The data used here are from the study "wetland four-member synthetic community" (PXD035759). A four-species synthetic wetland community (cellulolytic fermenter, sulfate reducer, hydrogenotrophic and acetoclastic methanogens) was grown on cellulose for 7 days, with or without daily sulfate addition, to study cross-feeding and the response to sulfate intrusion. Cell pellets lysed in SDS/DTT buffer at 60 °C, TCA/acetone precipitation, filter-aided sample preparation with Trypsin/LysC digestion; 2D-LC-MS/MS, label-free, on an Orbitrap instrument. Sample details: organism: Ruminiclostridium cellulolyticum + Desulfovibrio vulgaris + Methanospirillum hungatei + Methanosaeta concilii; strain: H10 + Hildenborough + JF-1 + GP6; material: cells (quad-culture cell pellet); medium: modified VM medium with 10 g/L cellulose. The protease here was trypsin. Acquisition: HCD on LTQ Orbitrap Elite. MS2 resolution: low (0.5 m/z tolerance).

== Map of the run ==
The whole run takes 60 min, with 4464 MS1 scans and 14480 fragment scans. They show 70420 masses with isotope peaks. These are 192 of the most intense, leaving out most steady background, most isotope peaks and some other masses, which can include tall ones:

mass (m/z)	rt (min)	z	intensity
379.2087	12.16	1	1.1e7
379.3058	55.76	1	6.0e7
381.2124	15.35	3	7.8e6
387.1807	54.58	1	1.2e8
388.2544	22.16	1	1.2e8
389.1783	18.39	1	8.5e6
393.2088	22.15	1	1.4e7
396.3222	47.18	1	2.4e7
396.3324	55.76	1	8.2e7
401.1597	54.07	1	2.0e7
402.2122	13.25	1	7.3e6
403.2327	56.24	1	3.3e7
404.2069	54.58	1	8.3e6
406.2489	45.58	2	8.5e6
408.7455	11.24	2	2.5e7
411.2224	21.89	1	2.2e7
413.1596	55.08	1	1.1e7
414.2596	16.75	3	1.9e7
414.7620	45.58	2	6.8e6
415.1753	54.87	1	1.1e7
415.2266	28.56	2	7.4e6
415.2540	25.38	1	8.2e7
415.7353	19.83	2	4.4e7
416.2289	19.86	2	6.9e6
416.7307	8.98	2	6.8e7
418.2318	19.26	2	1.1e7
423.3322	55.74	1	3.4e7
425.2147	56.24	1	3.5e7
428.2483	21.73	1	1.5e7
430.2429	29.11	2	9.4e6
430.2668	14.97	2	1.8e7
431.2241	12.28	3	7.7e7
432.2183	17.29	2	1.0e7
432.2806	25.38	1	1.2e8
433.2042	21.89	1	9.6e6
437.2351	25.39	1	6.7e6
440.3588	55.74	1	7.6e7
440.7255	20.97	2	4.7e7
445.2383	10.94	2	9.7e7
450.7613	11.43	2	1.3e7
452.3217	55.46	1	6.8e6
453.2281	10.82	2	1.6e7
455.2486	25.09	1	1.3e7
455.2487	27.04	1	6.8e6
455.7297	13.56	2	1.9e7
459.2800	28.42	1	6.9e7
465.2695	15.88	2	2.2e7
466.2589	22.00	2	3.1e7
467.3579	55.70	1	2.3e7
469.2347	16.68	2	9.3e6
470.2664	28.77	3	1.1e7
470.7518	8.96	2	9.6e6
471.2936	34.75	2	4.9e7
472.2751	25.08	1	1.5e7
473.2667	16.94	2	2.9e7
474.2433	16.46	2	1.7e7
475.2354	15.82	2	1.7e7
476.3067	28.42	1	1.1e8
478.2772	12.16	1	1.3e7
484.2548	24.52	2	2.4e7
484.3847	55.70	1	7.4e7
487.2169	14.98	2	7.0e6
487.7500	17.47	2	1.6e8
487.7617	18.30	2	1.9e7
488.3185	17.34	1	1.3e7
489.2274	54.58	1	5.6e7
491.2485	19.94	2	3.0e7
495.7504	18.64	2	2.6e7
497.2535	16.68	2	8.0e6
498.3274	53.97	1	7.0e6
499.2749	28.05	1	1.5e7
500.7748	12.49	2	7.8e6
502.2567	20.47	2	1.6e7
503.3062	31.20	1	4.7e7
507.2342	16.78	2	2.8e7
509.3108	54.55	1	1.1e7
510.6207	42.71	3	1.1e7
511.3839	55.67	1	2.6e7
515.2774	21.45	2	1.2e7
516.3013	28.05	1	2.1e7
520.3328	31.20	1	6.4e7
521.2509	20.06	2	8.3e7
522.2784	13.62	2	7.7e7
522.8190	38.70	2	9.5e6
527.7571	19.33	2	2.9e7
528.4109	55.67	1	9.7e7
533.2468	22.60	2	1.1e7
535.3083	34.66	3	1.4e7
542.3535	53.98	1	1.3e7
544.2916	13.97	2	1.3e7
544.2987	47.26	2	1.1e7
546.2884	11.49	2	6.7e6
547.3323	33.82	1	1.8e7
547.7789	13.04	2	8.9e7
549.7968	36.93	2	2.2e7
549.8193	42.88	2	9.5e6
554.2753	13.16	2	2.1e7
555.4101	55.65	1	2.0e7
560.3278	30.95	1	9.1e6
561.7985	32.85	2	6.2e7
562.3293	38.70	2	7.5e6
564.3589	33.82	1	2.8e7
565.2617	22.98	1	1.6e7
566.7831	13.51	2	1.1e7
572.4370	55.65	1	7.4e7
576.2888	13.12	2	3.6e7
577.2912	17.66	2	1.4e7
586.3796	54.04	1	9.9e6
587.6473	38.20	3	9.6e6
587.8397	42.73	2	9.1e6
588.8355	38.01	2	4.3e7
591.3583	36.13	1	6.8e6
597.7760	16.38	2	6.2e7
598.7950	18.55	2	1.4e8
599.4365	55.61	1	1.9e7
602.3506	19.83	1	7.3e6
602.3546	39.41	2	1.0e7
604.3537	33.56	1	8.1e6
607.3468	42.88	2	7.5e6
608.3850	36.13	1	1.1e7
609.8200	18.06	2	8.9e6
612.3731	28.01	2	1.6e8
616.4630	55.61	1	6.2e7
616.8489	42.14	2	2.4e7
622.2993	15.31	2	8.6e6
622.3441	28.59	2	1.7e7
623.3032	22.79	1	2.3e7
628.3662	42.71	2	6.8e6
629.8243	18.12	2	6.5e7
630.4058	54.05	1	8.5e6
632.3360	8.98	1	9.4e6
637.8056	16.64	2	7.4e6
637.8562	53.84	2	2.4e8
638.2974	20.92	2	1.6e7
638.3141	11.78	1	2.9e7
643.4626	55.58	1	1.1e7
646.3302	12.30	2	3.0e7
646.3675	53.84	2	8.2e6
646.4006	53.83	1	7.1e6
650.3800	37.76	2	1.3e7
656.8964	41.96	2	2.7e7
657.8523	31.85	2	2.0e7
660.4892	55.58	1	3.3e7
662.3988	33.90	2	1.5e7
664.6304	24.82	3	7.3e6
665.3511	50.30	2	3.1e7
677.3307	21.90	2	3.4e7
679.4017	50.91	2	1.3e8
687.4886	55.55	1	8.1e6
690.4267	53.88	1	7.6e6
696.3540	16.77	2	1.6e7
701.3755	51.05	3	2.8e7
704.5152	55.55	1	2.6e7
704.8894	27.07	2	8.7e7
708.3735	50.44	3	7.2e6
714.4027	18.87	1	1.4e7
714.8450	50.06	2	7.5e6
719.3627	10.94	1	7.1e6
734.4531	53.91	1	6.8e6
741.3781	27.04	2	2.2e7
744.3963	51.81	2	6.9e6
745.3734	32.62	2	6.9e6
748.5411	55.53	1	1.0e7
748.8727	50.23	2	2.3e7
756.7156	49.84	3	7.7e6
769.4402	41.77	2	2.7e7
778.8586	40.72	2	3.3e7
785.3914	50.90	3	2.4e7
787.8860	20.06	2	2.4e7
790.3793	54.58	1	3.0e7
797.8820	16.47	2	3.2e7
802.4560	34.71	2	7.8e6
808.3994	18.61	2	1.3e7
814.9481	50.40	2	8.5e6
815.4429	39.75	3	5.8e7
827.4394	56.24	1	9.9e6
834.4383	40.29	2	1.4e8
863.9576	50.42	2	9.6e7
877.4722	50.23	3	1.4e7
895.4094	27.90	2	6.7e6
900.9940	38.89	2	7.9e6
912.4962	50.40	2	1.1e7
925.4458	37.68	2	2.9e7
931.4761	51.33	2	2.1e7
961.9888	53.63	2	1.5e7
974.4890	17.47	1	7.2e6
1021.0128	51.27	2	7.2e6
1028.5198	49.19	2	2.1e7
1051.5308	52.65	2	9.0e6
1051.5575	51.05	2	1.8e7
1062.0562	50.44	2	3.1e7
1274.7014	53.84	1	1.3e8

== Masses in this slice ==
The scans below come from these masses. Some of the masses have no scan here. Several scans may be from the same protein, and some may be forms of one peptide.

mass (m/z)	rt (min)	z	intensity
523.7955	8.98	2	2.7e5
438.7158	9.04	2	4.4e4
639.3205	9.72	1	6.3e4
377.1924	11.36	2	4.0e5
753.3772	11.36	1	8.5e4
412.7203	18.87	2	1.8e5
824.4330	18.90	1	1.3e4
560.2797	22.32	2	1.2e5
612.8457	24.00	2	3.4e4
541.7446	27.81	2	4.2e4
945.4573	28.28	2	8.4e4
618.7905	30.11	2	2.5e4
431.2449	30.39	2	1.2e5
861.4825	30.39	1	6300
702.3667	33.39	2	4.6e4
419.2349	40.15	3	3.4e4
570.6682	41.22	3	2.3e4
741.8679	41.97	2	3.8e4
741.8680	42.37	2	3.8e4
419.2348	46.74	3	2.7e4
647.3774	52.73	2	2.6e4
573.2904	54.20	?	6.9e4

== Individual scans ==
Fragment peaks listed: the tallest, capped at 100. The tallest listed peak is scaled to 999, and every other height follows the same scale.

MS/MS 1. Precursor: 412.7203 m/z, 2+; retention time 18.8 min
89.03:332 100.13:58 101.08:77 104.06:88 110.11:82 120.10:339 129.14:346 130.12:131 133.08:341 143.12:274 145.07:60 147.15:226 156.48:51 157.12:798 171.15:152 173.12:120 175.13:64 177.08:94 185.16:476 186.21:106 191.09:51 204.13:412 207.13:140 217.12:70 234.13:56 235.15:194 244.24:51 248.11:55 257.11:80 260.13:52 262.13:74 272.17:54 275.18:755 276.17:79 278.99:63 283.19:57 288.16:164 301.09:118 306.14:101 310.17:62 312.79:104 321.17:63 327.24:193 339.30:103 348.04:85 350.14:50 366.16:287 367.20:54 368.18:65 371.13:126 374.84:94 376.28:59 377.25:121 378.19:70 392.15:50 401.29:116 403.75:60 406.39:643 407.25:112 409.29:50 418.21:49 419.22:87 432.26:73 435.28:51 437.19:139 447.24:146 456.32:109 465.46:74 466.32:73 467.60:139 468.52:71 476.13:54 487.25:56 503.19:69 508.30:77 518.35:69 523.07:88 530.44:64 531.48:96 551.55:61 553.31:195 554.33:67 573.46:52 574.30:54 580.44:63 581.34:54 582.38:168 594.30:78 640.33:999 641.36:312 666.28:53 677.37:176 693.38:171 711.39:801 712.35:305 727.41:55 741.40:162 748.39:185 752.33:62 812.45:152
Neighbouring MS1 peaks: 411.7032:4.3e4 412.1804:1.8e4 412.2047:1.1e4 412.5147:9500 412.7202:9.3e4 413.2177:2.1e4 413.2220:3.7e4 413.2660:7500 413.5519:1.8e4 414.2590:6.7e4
Explained peaks: y1 at 147.15, y2 at 204.13, y3 at 275.18, y4 at 406.39, y5 at 553.31, y6 at 640.33, y7 at 711.39, b2 at 185.16, b3 at 272.17, b4 at 419.22, y1-H2O at 129.14, y3-H2O at 257.11, y7-H2O at 693.38, b4-H2O at 401.29, a2 at 157.12, a3 at 244.24, Imm-M at 104.06, Imm-F at 120.10, y4 M+1 at 407.25, y5 M+1 at 554.33, y6 M+1 at 641.36, y7 M+1 at 712.35
Candidate peptides:
* IASFMAGK	0.99

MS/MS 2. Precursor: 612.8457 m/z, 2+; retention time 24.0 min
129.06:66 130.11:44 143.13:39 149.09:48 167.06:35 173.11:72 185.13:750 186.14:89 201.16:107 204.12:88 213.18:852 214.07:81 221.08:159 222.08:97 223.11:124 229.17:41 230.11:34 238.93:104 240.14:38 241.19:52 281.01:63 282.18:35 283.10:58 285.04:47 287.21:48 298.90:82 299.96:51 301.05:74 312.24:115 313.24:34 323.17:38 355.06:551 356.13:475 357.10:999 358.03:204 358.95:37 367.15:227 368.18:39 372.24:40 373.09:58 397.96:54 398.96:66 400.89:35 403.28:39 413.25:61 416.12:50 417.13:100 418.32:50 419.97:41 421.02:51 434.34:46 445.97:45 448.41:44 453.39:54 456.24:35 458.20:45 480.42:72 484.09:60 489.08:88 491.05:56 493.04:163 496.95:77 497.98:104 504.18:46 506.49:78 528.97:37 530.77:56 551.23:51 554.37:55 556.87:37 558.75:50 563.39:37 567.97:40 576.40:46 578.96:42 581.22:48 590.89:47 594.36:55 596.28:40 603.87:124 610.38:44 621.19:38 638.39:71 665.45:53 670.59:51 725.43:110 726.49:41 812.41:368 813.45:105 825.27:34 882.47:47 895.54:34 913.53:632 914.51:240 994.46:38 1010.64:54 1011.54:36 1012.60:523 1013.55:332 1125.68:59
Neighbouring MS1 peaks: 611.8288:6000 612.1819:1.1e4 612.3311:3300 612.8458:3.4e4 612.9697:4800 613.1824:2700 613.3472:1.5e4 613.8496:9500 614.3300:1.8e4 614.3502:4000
Explained peaks: y2 at 204.12, y3 at 367.15, y4 at 480.42, y6 at 638.39, y7 at 725.43, y8 at 812.41, y9 at 913.53, y10 at 1012.60, y11 at 1125.68, b2 at 213.18, b3 at 312.24, b4 at 413.25, y9-H2O at 895.54, y10-H2O²⁺ at 497.98, a2 at 185.13, precursor-H2O²⁺ at 603.87, y3 M+1 at 368.18, y7 M+1 at 726.49, y8 M+1 at 813.45, y9 M+1 at 914.51, y10 M+1 at 1013.55
Candidate peptides:
* VLVTSSSAIYGK	0.99

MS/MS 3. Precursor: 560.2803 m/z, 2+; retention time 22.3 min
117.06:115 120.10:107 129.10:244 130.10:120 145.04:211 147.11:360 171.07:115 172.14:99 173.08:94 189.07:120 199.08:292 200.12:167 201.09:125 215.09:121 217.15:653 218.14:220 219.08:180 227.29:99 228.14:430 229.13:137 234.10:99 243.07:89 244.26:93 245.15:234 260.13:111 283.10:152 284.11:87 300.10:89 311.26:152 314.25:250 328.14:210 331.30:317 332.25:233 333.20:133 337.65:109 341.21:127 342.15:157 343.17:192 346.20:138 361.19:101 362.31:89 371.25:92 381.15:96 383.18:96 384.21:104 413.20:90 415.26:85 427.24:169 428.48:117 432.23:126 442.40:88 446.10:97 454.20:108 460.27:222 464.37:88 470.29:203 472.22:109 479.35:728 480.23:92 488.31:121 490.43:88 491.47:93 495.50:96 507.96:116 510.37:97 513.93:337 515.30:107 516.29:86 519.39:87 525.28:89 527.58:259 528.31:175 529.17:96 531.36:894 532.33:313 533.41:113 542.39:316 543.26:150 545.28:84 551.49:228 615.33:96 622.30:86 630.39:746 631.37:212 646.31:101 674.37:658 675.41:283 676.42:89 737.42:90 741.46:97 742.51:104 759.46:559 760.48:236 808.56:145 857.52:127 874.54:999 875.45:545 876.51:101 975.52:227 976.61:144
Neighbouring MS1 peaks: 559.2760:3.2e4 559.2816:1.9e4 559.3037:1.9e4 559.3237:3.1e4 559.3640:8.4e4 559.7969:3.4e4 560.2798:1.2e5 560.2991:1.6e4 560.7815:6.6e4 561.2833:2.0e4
Explained peaks: y1 at 147.11, y2 at 260.13, y3 at 331.30, y4 at 460.27, y5 at 531.36, y6 at 630.39, y7 at 759.46, y8 at 874.54, y9 at 975.52, b2 at 145.04, b4 at 361.19, y1-H2O at 129.10, y3-NH3 at 314.25, y7-H2O at 741.46, b3-H2O at 228.14, b4-H2O at 343.17, b5-H2O at 472.22, a2 at 117.06, precursor-H2O²⁺ at 551.49, y5 M+1 at 532.33, y6 M+1 at 631.37, y7 M+1 at 760.48, y8 M+1 at 875.45, y9 M+1 at 976.61
Candidate peptides:
* GSTDEVAEALK	0.99

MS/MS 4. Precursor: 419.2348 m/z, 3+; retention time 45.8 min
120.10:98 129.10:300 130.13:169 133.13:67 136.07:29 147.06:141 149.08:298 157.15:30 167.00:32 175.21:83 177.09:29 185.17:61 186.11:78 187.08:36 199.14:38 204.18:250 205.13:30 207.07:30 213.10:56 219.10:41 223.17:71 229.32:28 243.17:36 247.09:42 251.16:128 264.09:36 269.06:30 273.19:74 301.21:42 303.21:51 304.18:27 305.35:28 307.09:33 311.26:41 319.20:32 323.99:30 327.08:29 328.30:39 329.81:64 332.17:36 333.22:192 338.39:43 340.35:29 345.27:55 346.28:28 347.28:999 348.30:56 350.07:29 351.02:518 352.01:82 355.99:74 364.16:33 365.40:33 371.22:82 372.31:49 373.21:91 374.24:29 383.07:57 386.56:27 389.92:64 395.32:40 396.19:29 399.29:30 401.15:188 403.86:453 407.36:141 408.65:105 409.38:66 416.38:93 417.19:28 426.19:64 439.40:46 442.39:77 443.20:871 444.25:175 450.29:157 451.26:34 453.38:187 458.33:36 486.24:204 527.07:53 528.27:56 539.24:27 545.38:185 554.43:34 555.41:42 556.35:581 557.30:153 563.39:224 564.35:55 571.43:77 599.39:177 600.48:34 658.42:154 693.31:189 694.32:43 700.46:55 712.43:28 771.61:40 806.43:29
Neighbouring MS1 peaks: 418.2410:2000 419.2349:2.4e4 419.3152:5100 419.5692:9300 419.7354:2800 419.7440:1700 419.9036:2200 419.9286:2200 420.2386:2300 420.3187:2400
Explained peaks: y1 at 147.06, y2 at 204.18, y4 at 450.29, y5 at 563.39, y6 at 700.46, y6²⁺ at 351.02, y7²⁺ at 407.36, b4 at 443.20, b5 at 556.35, b6 at 693.31, b6²⁺ at 347.28, b7 at 806.43, b7²⁺ at 403.86, b8²⁺ at 453.38, y3-H2O at 333.22, a1 or y1-H2O at 129.10, Imm-F at 120.10, b4 M+1 at 444.25, y4 M+1 at 451.26, b5 M+1 at 557.30, y5 M+1 at 564.35, b6 M+1 at 694.32
Candidate peptides:
* RGNDLHLVFGK	0.99

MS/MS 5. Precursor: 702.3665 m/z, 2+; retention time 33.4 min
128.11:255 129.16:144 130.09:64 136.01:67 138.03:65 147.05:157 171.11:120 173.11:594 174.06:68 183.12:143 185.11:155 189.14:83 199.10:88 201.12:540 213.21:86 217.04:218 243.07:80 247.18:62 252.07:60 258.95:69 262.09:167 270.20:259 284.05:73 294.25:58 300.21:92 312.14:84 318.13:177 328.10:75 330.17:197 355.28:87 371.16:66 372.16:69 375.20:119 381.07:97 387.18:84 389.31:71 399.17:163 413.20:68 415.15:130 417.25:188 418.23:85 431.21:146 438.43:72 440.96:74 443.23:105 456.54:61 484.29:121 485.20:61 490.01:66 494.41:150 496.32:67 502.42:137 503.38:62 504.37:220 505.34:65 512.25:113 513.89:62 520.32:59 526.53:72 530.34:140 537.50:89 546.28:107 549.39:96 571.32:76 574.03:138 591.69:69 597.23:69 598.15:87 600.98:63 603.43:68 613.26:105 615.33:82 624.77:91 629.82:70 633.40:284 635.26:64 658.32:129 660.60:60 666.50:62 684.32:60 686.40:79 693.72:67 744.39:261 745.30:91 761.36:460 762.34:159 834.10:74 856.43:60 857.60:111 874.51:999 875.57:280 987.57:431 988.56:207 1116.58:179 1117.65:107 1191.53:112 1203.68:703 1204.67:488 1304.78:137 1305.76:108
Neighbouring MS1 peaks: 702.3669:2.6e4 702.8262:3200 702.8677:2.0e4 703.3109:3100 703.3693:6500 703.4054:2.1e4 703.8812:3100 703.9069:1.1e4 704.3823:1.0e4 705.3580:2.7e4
Explained peaks: y1 at 147.05, y2 at 262.09, y3 at 375.20, y4 at 504.37, y5 at 633.40, y6 at 761.36, y7 at 874.51, y8 at 987.57, y8²⁺ at 494.41, y9 at 1116.58, y10 at 1203.68, y11 at 1304.78, b2 at 201.12, b4 at 417.25, b5 at 530.34, y5-H2O at 615.33, y6-NH3 at 744.39, y7-H2O at 856.43, b2-H2O at 183.12, b3-H2O at 270.20, b4-H2O at 399.17, b5-H2O at 512.25, a2 at 173.11, a4 at 389.31, y4 M+1 at 505.34, y6-NH3 M+1 at 745.30, y6 M+1 at 762.34, y7 M+1 at 875.57, y8 M+1 at 988.56, y9 M+1 at 1117.65, y10 M+1 at 1204.67, y11 M+1 at 1305.76
Candidate peptides:
* VTSQ[Deamidated]IIQEELDK	0.99

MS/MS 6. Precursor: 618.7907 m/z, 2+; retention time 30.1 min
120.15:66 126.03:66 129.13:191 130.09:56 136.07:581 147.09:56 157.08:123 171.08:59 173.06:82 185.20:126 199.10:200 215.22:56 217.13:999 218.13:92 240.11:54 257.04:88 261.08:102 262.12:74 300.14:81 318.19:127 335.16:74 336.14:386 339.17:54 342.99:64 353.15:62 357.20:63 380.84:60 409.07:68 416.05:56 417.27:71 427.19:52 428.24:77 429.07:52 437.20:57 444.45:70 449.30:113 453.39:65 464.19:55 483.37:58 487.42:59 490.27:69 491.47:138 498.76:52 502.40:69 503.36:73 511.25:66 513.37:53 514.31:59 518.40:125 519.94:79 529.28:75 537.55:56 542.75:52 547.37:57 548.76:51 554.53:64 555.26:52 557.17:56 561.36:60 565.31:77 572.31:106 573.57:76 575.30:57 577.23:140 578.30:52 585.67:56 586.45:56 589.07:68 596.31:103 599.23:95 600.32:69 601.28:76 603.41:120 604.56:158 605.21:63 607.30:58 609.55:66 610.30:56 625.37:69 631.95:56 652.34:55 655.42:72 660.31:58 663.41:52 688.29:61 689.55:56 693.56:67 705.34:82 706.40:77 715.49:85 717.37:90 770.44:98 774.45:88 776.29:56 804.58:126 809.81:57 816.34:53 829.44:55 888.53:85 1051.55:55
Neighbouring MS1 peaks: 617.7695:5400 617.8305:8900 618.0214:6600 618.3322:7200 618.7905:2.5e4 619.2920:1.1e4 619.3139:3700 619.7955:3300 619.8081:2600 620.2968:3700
Explained peaks: y1 at 120.15, y2 at 217.13, y3 at 318.19, y6 at 660.31, b2 at 173.06, b3 at 336.14, b4 at 449.30, b5 at 577.23, b6 at 705.34, y2-H2O at 199.10, y3-H2O at 300.14, y5-H2O at 514.31, y7-H2O at 770.44, b6-NH3 at 688.29, Imm-Y at 136.07, b5 M+1 at 578.30
Candidate peptides:
* DGYIQQVDTPT	0.99

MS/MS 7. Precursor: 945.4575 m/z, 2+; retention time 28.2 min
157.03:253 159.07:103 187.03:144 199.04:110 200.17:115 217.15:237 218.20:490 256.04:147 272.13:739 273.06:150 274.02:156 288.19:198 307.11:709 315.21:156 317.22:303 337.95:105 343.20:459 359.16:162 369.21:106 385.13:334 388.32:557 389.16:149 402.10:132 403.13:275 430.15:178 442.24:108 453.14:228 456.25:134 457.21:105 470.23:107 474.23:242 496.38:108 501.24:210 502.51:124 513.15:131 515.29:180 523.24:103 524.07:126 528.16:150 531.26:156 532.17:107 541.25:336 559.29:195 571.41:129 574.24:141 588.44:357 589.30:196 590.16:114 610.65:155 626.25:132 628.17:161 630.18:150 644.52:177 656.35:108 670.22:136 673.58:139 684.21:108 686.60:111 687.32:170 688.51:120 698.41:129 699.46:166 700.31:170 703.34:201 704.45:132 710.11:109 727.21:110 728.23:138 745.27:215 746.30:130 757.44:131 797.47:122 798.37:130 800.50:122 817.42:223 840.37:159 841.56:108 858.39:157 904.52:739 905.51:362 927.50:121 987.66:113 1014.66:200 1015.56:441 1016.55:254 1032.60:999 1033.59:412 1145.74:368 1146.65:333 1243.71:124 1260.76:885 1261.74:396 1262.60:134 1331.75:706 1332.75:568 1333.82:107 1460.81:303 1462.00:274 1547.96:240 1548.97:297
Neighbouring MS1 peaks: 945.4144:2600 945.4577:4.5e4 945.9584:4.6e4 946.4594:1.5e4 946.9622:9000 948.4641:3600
Explained peaks: y2 at 218.20, y3 at 317.22, y4 at 388.32, y6 at 588.44, y7 at 703.34, y8 at 817.42, y9 at 904.52, y10 at 1032.60, y11 at 1145.74, y12 at 1260.76, y13 at 1331.75, y14 at 1460.81, y15 at 1547.96, b2 at 157.03, b3 at 272.13, b4 at 343.20, b5 at 430.15, b6 at 559.29, b7 at 630.18, b8 at 745.27, b9 at 858.39, y2-H2O at 200.17, y6-NH3 at 571.41, y8-NH3 at 800.50, y10-NH3 at 1015.56, y12-NH3 at 1243.71, b6-H2O at 541.25, b9-H2O at 840.37, a4 at 315.21, a6 at 531.26, y4 M+1 at 389.16, b8 M+1 at 746.30, b9-H2O M+1 at 841.56, y9 M+1 at 905.51, y10-NH3 M+1 at 1016.55, y10 M+1 at 1033.59, y11 M+1 at 1146.65, y12 M+1 at 1261.74, y13 M+1 at 1332.75, y14 M+1 at 1462.00
Candidate peptides:
* GVDASEADIQSNDSIAVAK	0.99

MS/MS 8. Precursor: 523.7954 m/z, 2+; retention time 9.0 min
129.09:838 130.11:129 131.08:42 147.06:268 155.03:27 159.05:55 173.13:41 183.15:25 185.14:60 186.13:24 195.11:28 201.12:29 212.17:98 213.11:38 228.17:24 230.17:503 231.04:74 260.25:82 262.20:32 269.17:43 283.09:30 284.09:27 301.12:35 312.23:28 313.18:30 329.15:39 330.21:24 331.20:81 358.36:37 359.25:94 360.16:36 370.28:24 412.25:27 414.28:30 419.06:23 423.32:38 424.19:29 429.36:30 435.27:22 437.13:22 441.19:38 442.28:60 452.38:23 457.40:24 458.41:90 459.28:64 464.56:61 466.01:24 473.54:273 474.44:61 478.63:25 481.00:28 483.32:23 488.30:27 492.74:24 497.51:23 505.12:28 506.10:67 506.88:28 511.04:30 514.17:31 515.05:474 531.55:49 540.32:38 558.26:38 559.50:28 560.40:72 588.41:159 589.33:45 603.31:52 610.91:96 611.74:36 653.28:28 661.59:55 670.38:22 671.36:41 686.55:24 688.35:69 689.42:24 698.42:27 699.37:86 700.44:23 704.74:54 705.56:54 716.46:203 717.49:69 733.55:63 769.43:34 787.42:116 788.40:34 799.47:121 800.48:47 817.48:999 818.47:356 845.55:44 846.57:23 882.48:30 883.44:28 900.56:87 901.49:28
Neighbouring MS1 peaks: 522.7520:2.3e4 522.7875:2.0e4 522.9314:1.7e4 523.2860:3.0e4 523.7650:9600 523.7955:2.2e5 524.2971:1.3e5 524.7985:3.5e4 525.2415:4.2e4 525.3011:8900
Explained peaks: y1 at 147.06, y2 at 260.25, y3 at 359.25, y6 at 588.41, y7 at 716.46, y8 at 817.48, y9²⁺ at 473.54, b2 at 230.17, b3 at 331.20, b7 at 688.35, b8 at 787.42, b9 at 900.56, y1-H2O at 129.09, y7-H2O at 698.42, y7-NH3 at 699.37, y8-H2O at 799.47, b2-H2O at 212.17, b3-H2O at 313.18, b4-NH3 at 442.28, b7-H2O at 670.38, b7-NH3 at 671.36, b8-H2O at 769.43, b9-H2O at 882.48, precursor-H2O²⁺ at 515.05, y6 M+1 at 589.33, b7 M+1 at 689.42, y7-NH3 M+1 at 700.44, y7 M+1 at 717.49, b8 M+1 at 788.40, y8 M+1 at 818.47, b9 M+1 at 901.49
Candidate peptides:
* TKTQGGDVIK	0.99

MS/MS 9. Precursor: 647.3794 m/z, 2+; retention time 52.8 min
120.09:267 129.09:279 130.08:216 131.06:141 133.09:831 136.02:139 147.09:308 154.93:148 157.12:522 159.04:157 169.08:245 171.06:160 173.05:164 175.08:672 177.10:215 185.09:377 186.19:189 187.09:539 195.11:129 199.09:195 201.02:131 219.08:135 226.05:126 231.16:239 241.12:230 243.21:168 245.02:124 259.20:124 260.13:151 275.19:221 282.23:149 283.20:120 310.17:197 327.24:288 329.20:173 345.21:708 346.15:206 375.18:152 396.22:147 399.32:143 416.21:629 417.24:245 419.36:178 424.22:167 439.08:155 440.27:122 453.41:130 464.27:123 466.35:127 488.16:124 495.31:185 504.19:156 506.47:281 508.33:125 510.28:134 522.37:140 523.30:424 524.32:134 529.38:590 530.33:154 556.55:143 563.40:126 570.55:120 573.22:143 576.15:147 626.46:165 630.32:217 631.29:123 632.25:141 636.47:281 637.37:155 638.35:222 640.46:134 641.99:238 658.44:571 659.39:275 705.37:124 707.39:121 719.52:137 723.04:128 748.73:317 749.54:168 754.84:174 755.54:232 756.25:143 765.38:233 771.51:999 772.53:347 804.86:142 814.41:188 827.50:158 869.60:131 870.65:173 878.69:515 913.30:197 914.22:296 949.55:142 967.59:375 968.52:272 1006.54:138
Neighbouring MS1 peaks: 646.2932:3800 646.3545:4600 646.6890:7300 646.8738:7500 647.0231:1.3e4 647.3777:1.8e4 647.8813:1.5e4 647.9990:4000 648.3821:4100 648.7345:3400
Explained peaks: nothing assigned
Candidate peptides: unidentified

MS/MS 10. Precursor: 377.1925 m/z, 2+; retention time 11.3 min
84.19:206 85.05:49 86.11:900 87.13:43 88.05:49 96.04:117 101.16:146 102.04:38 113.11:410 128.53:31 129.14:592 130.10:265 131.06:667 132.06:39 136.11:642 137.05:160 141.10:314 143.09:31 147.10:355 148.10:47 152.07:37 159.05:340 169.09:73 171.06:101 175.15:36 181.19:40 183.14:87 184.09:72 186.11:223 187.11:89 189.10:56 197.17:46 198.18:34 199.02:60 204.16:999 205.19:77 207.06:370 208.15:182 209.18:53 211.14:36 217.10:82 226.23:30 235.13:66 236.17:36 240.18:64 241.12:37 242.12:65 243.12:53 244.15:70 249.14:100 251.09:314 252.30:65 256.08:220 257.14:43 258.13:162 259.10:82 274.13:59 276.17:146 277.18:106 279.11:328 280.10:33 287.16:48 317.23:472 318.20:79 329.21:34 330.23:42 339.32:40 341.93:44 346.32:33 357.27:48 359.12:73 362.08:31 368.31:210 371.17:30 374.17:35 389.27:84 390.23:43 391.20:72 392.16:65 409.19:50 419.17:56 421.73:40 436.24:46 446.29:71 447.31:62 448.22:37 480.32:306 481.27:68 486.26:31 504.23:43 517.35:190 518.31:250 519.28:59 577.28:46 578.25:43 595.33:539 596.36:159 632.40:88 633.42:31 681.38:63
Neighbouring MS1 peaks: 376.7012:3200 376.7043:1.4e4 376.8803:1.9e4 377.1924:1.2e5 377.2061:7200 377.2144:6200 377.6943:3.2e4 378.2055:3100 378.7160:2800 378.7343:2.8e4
Explained peaks: y1 at 147.10, y2 at 204.16, y3 at 317.23, y4 at 480.32, y5 at 595.33, b2 at 159.05, b3 at 274.13, y1-H2O at 129.14, y2-H2O at 186.11, y5-H2O at 577.28, b2-H2O at 141.10, b3-H2O at 256.08, b4-H2O at 419.17, a2 at 131.06, precursor-H2O²⁺ at 368.31, Imm-L/I at 86.11, Imm-Y at 136.11, y4 M+1 at 481.27, y5 M+1 at 596.36
Candidate peptides:
* GTDYIGK	0.99

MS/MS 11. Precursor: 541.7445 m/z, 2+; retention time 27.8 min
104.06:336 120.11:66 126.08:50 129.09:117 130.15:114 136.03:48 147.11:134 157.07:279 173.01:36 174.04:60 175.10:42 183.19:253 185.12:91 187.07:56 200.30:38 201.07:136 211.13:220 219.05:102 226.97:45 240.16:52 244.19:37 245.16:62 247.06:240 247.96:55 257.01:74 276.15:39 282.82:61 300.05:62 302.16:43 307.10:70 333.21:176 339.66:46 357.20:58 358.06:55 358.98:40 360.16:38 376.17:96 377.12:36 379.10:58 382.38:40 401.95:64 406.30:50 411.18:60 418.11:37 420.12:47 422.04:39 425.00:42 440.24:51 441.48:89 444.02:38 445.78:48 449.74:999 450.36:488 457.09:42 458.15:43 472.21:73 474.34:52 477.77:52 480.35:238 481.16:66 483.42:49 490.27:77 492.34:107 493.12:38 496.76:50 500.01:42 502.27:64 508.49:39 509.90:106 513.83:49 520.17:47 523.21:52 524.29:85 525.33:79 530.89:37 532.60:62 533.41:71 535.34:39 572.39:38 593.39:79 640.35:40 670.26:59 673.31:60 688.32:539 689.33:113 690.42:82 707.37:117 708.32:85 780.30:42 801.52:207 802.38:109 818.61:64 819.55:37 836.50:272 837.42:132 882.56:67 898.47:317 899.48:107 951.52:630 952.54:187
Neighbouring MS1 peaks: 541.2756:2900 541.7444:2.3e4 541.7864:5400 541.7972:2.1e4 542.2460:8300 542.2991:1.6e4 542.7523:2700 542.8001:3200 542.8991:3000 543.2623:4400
Explained peaks: y1 at 147.11, y2 at 276.15, y3 at 333.21, y4 at 480.35, y5 at 593.39, y6 at 707.37, y7 at 836.50, y8 at 951.52, b2 at 247.06, b3 at 376.17, b4 at 490.27, y1-H2O at 129.09, b4-H2O at 472.21, a2 at 219.05, Imm-F at 120.11, y4 M+1 at 481.16, y7 M+1 at 837.42, y8 M+1 at 952.54
Candidate peptides:
* MDENIFGEK	0.99

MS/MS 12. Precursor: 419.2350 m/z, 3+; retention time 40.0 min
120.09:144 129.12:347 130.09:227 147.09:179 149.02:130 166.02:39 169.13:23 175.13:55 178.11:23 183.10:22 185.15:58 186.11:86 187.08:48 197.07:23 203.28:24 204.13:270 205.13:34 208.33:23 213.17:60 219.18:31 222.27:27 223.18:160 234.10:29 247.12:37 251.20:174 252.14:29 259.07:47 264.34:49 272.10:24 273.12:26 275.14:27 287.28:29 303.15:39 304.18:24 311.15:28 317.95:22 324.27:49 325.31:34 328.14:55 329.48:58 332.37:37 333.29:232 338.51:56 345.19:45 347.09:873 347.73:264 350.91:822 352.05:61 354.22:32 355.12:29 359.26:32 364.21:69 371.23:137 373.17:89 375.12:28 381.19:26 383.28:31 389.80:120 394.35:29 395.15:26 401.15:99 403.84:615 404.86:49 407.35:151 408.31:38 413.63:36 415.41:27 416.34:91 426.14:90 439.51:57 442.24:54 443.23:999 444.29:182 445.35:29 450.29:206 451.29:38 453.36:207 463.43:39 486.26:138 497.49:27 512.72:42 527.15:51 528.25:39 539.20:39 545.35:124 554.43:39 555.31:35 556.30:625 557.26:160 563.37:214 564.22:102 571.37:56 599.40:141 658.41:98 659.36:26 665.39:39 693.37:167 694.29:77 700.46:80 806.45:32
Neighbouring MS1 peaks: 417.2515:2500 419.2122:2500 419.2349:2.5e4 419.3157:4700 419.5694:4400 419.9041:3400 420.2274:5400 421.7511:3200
Same precursor as scan 4, but 6 min earlier. Recurring here: scan 4's b8²⁺, y1, y2, y4, y5, y6, y6²⁺ and y7²⁺.
Explained peaks: y1 at 147.09, y2 at 204.13, y4 at 450.29, y5 at 563.37, y6 at 700.46, y6²⁺ at 350.91, y7²⁺ at 407.35, b3 at 328.14, b4 at 443.23, b5 at 556.30, b6 at 693.37, b6²⁺ at 347.09, b7 at 806.45, b7²⁺ at 403.84, b8²⁺ at 453.36, y3-H2O at 333.29, b4-NH3 at 426.14, a1 or y1-H2O at 129.12, a2 or y2-H2O at 186.11, Imm-F at 120.09, b4 M+1 at 444.29, y4 M+1 at 451.29, b5 M+1 at 557.26, y5 M+1 at 564.22, b6 M+1 at 694.29
Candidate peptides:
* RGNDLHLVFGK	0.99

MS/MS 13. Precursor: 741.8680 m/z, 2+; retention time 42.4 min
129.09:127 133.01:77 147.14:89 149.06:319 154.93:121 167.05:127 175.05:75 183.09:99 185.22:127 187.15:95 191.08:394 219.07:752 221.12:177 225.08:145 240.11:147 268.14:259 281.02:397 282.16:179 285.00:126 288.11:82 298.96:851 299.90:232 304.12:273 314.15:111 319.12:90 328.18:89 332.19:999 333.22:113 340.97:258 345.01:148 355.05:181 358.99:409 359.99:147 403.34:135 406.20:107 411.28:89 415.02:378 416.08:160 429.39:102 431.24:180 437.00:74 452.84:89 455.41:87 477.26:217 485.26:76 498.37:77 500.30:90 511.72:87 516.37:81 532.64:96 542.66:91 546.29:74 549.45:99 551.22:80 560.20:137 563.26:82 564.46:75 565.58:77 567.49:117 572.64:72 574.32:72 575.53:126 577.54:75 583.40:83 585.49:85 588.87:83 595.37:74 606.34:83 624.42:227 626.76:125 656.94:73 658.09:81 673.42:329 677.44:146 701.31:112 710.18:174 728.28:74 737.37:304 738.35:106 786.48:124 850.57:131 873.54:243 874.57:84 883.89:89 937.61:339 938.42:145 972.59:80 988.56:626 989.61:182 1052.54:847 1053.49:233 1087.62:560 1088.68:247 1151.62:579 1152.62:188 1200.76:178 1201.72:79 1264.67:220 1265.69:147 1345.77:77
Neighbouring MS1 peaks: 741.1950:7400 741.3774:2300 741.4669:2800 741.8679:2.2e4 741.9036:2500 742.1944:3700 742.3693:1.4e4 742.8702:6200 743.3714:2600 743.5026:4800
Explained peaks: y1 at 175.05, y3 at 319.12, y4 at 406.20, y5 at 477.26, y7 at 737.37, y8 at 850.57, y9 at 937.61, y10 at 1052.54, y11 at 1151.62, y12 at 1264.67, b2 at 219.07, b3 at 332.19, b4 at 431.24, b5 at 546.29, y6-H2O at 606.34, b3-H2O at 314.15, b7-H2O at 728.28, b9-H2O at 988.56, a2 at 191.08, a3 at 304.12, a4 at 403.34, y7 M+1 at 738.35, y9 M+1 at 938.42, b9-H2O M+1 at 989.61, y10 M+1 at 1053.49, y11 M+1 at 1152.62, y12 M+1 at 1265.69
Candidate peptides:
* M[Oxidation]ALVDSILM[Oxidation]ASGSR	0.99

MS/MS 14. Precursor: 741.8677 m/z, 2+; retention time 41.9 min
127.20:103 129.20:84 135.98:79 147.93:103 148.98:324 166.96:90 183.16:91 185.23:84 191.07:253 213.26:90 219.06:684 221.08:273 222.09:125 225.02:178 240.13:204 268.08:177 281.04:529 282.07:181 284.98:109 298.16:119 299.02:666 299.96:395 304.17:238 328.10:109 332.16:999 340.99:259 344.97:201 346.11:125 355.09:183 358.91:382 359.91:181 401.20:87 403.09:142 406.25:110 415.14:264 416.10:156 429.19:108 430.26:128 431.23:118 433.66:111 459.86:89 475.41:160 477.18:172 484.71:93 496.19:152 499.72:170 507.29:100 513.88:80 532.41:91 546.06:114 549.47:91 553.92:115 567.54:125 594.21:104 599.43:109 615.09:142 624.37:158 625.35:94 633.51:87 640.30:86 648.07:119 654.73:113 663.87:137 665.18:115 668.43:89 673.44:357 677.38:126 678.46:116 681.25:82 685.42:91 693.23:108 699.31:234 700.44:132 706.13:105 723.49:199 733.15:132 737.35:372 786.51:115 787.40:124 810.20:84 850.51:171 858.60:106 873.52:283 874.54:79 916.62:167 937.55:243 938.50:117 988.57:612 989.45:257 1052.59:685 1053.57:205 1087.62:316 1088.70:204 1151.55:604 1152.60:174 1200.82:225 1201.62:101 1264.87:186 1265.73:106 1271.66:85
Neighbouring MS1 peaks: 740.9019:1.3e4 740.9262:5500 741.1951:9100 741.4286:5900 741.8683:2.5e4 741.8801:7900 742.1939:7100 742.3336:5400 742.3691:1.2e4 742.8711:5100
The same precursor as scan 13 and at about the same time. Shared peaks include that scan's b4, y4, y5, y7, y8, y9, y10 and y11.
Explained peaks: y4 at 406.25, y5 at 477.18, y6 at 624.37, y7 at 737.35, y8 at 850.51, y9 at 937.55, y10 at 1052.59, y11 at 1151.55, y13²⁺ at 668.43, b2 at 219.06, b3 at 332.16, b4 at 431.23, b9-H2O at 988.57, a2 at 191.07, a3 at 304.17, precursor-H2O²⁺ at 733.15, y9 M+1 at 938.50, b9-H2O M+1 at 989.45, y10 M+1 at 1053.57, y11 M+1 at 1152.60
Candidate peptides:
* M[Oxidation]ALVDSILM[Oxidation]ASGSR	0.99

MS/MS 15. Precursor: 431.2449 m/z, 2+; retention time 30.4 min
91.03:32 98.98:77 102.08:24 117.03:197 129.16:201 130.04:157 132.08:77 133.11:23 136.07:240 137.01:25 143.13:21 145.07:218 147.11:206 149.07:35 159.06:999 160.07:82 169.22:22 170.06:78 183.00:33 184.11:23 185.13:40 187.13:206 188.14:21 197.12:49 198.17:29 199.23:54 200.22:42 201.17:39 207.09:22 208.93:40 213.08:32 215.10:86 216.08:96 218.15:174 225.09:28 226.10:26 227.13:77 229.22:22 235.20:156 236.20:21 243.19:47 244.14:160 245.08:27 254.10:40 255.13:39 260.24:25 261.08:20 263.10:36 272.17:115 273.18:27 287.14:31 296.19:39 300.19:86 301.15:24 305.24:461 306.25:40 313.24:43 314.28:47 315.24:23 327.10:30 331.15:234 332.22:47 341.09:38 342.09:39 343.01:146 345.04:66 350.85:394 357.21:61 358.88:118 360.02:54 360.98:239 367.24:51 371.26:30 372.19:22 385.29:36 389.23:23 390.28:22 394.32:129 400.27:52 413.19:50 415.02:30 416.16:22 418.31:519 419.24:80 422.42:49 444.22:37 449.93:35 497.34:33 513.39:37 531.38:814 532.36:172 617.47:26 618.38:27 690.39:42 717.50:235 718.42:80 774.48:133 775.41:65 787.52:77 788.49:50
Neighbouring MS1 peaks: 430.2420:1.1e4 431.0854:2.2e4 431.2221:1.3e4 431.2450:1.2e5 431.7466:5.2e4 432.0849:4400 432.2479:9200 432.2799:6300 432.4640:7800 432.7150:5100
Explained peaks: y1 at 147.11, y2 at 218.15, y3 at 305.24, y4 at 418.31, y5 at 531.38, y6 at 717.50, y7 at 774.48, b2 at 145.07, b3 at 331.15, b4 at 444.22, y1-H2O at 129.16, y4-H2O at 400.27, y5-H2O at 513.39, b3-H2O at 313.24, a2 at 117.03, Imm-W at 159.06, y4 M+1 at 419.24, y5 M+1 at 532.36, y6 M+1 at 718.42, y7 M+1 at 775.41
Candidate peptides:
* SGWLLSAK	0.99

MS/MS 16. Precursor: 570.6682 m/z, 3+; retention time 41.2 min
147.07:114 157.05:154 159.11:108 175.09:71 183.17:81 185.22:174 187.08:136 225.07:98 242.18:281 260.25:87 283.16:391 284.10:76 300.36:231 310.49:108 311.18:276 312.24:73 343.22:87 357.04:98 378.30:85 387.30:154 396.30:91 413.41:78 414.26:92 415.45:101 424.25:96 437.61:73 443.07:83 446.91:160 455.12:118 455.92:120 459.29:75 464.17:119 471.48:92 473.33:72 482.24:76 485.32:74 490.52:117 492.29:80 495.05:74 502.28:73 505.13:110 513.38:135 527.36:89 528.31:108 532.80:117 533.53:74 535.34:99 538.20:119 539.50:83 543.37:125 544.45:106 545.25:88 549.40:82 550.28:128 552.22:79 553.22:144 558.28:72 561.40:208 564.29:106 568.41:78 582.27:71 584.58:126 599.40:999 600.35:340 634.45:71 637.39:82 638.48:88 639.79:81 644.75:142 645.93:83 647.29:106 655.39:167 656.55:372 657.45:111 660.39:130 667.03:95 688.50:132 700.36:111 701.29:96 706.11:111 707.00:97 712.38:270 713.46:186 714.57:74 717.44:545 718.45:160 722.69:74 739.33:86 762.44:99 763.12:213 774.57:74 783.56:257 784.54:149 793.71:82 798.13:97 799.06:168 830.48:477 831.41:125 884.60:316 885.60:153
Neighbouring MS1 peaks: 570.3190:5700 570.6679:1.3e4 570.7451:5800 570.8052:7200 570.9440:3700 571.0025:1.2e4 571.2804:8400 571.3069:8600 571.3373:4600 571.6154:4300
Explained peaks: nothing assigned
Candidate peptides: no reliable match

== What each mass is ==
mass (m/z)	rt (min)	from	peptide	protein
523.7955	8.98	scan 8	TKTQGGDVIK	ABC transporter related (B8I8A3)
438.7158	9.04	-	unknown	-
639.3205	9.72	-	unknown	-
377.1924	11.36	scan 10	GTDYIGK	ABC transporter related (B8I8A3)
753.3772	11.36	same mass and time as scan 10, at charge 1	GTDYIGK	ABC transporter related (B8I8A3)
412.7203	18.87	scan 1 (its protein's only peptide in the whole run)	IASFMAGK	Rhs element Vgr protein (B8I235) (rests on one peptide)
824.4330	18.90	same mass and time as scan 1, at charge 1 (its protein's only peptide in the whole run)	IASFMAGK	Rhs element Vgr protein (B8I235) (rests on one peptide)
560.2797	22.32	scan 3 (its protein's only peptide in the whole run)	GSTDEVAEALK	Band 7 protein (B8I1B7) (rests on one peptide)
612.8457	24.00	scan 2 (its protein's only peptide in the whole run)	VLVTSSSAIYGK	NAD-dependent epimerase/dehydratase (B8I7M9) (rests on one peptide)
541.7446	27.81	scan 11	MDENIFGEK	thiM
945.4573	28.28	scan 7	GVDASEADIQSNDSIAVAK	thiM
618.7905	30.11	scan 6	DGYIQQVDTPT	ABC transporter related (B8I8A3)
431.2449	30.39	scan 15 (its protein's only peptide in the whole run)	SGWLLSAK	Outer membrane porin (Q72DY2) (rests on one peptide)
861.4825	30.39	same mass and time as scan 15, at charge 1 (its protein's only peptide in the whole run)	SGWLLSAK	Outer membrane porin (Q72DY2) (rests on one peptide)
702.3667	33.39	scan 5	VTSQ[Deamidated]IIQEELDK	aroC
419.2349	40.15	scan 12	RGNDLHLVFGK	ABC transporter related (B8I8A3)
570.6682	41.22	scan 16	unknown	-
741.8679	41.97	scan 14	M[Oxidation]ALVDSILM[Oxidation]ASGSR	aroC
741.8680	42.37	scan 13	M[Oxidation]ALVDSILM[Oxidation]ASGSR	aroC
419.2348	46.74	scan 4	RGNDLHLVFGK	ABC transporter related (B8I8A3)
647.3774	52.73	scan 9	unknown	-
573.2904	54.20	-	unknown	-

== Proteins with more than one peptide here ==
- Scans 4, 6, 8, 10 and 12: 4 peptides of ABC transporter related (Ccel_2909, B8I8A3). These scans cover residues 210-220, 250-260, 275-281 and 342-351 of its 372 residues.
- Scans 5, 13 and 14: 2 peptides of Chorismate synthase (aroC, B8I5M1). These scans cover residues 50-61 and 367-380 of its 392 residues.
- Scans 7 and 11: 2 peptides of Hydroxyethylthiazole kinase (thiM, B8I3J5). These scans cover residues 141-159 and 259-267 of its 273 residues.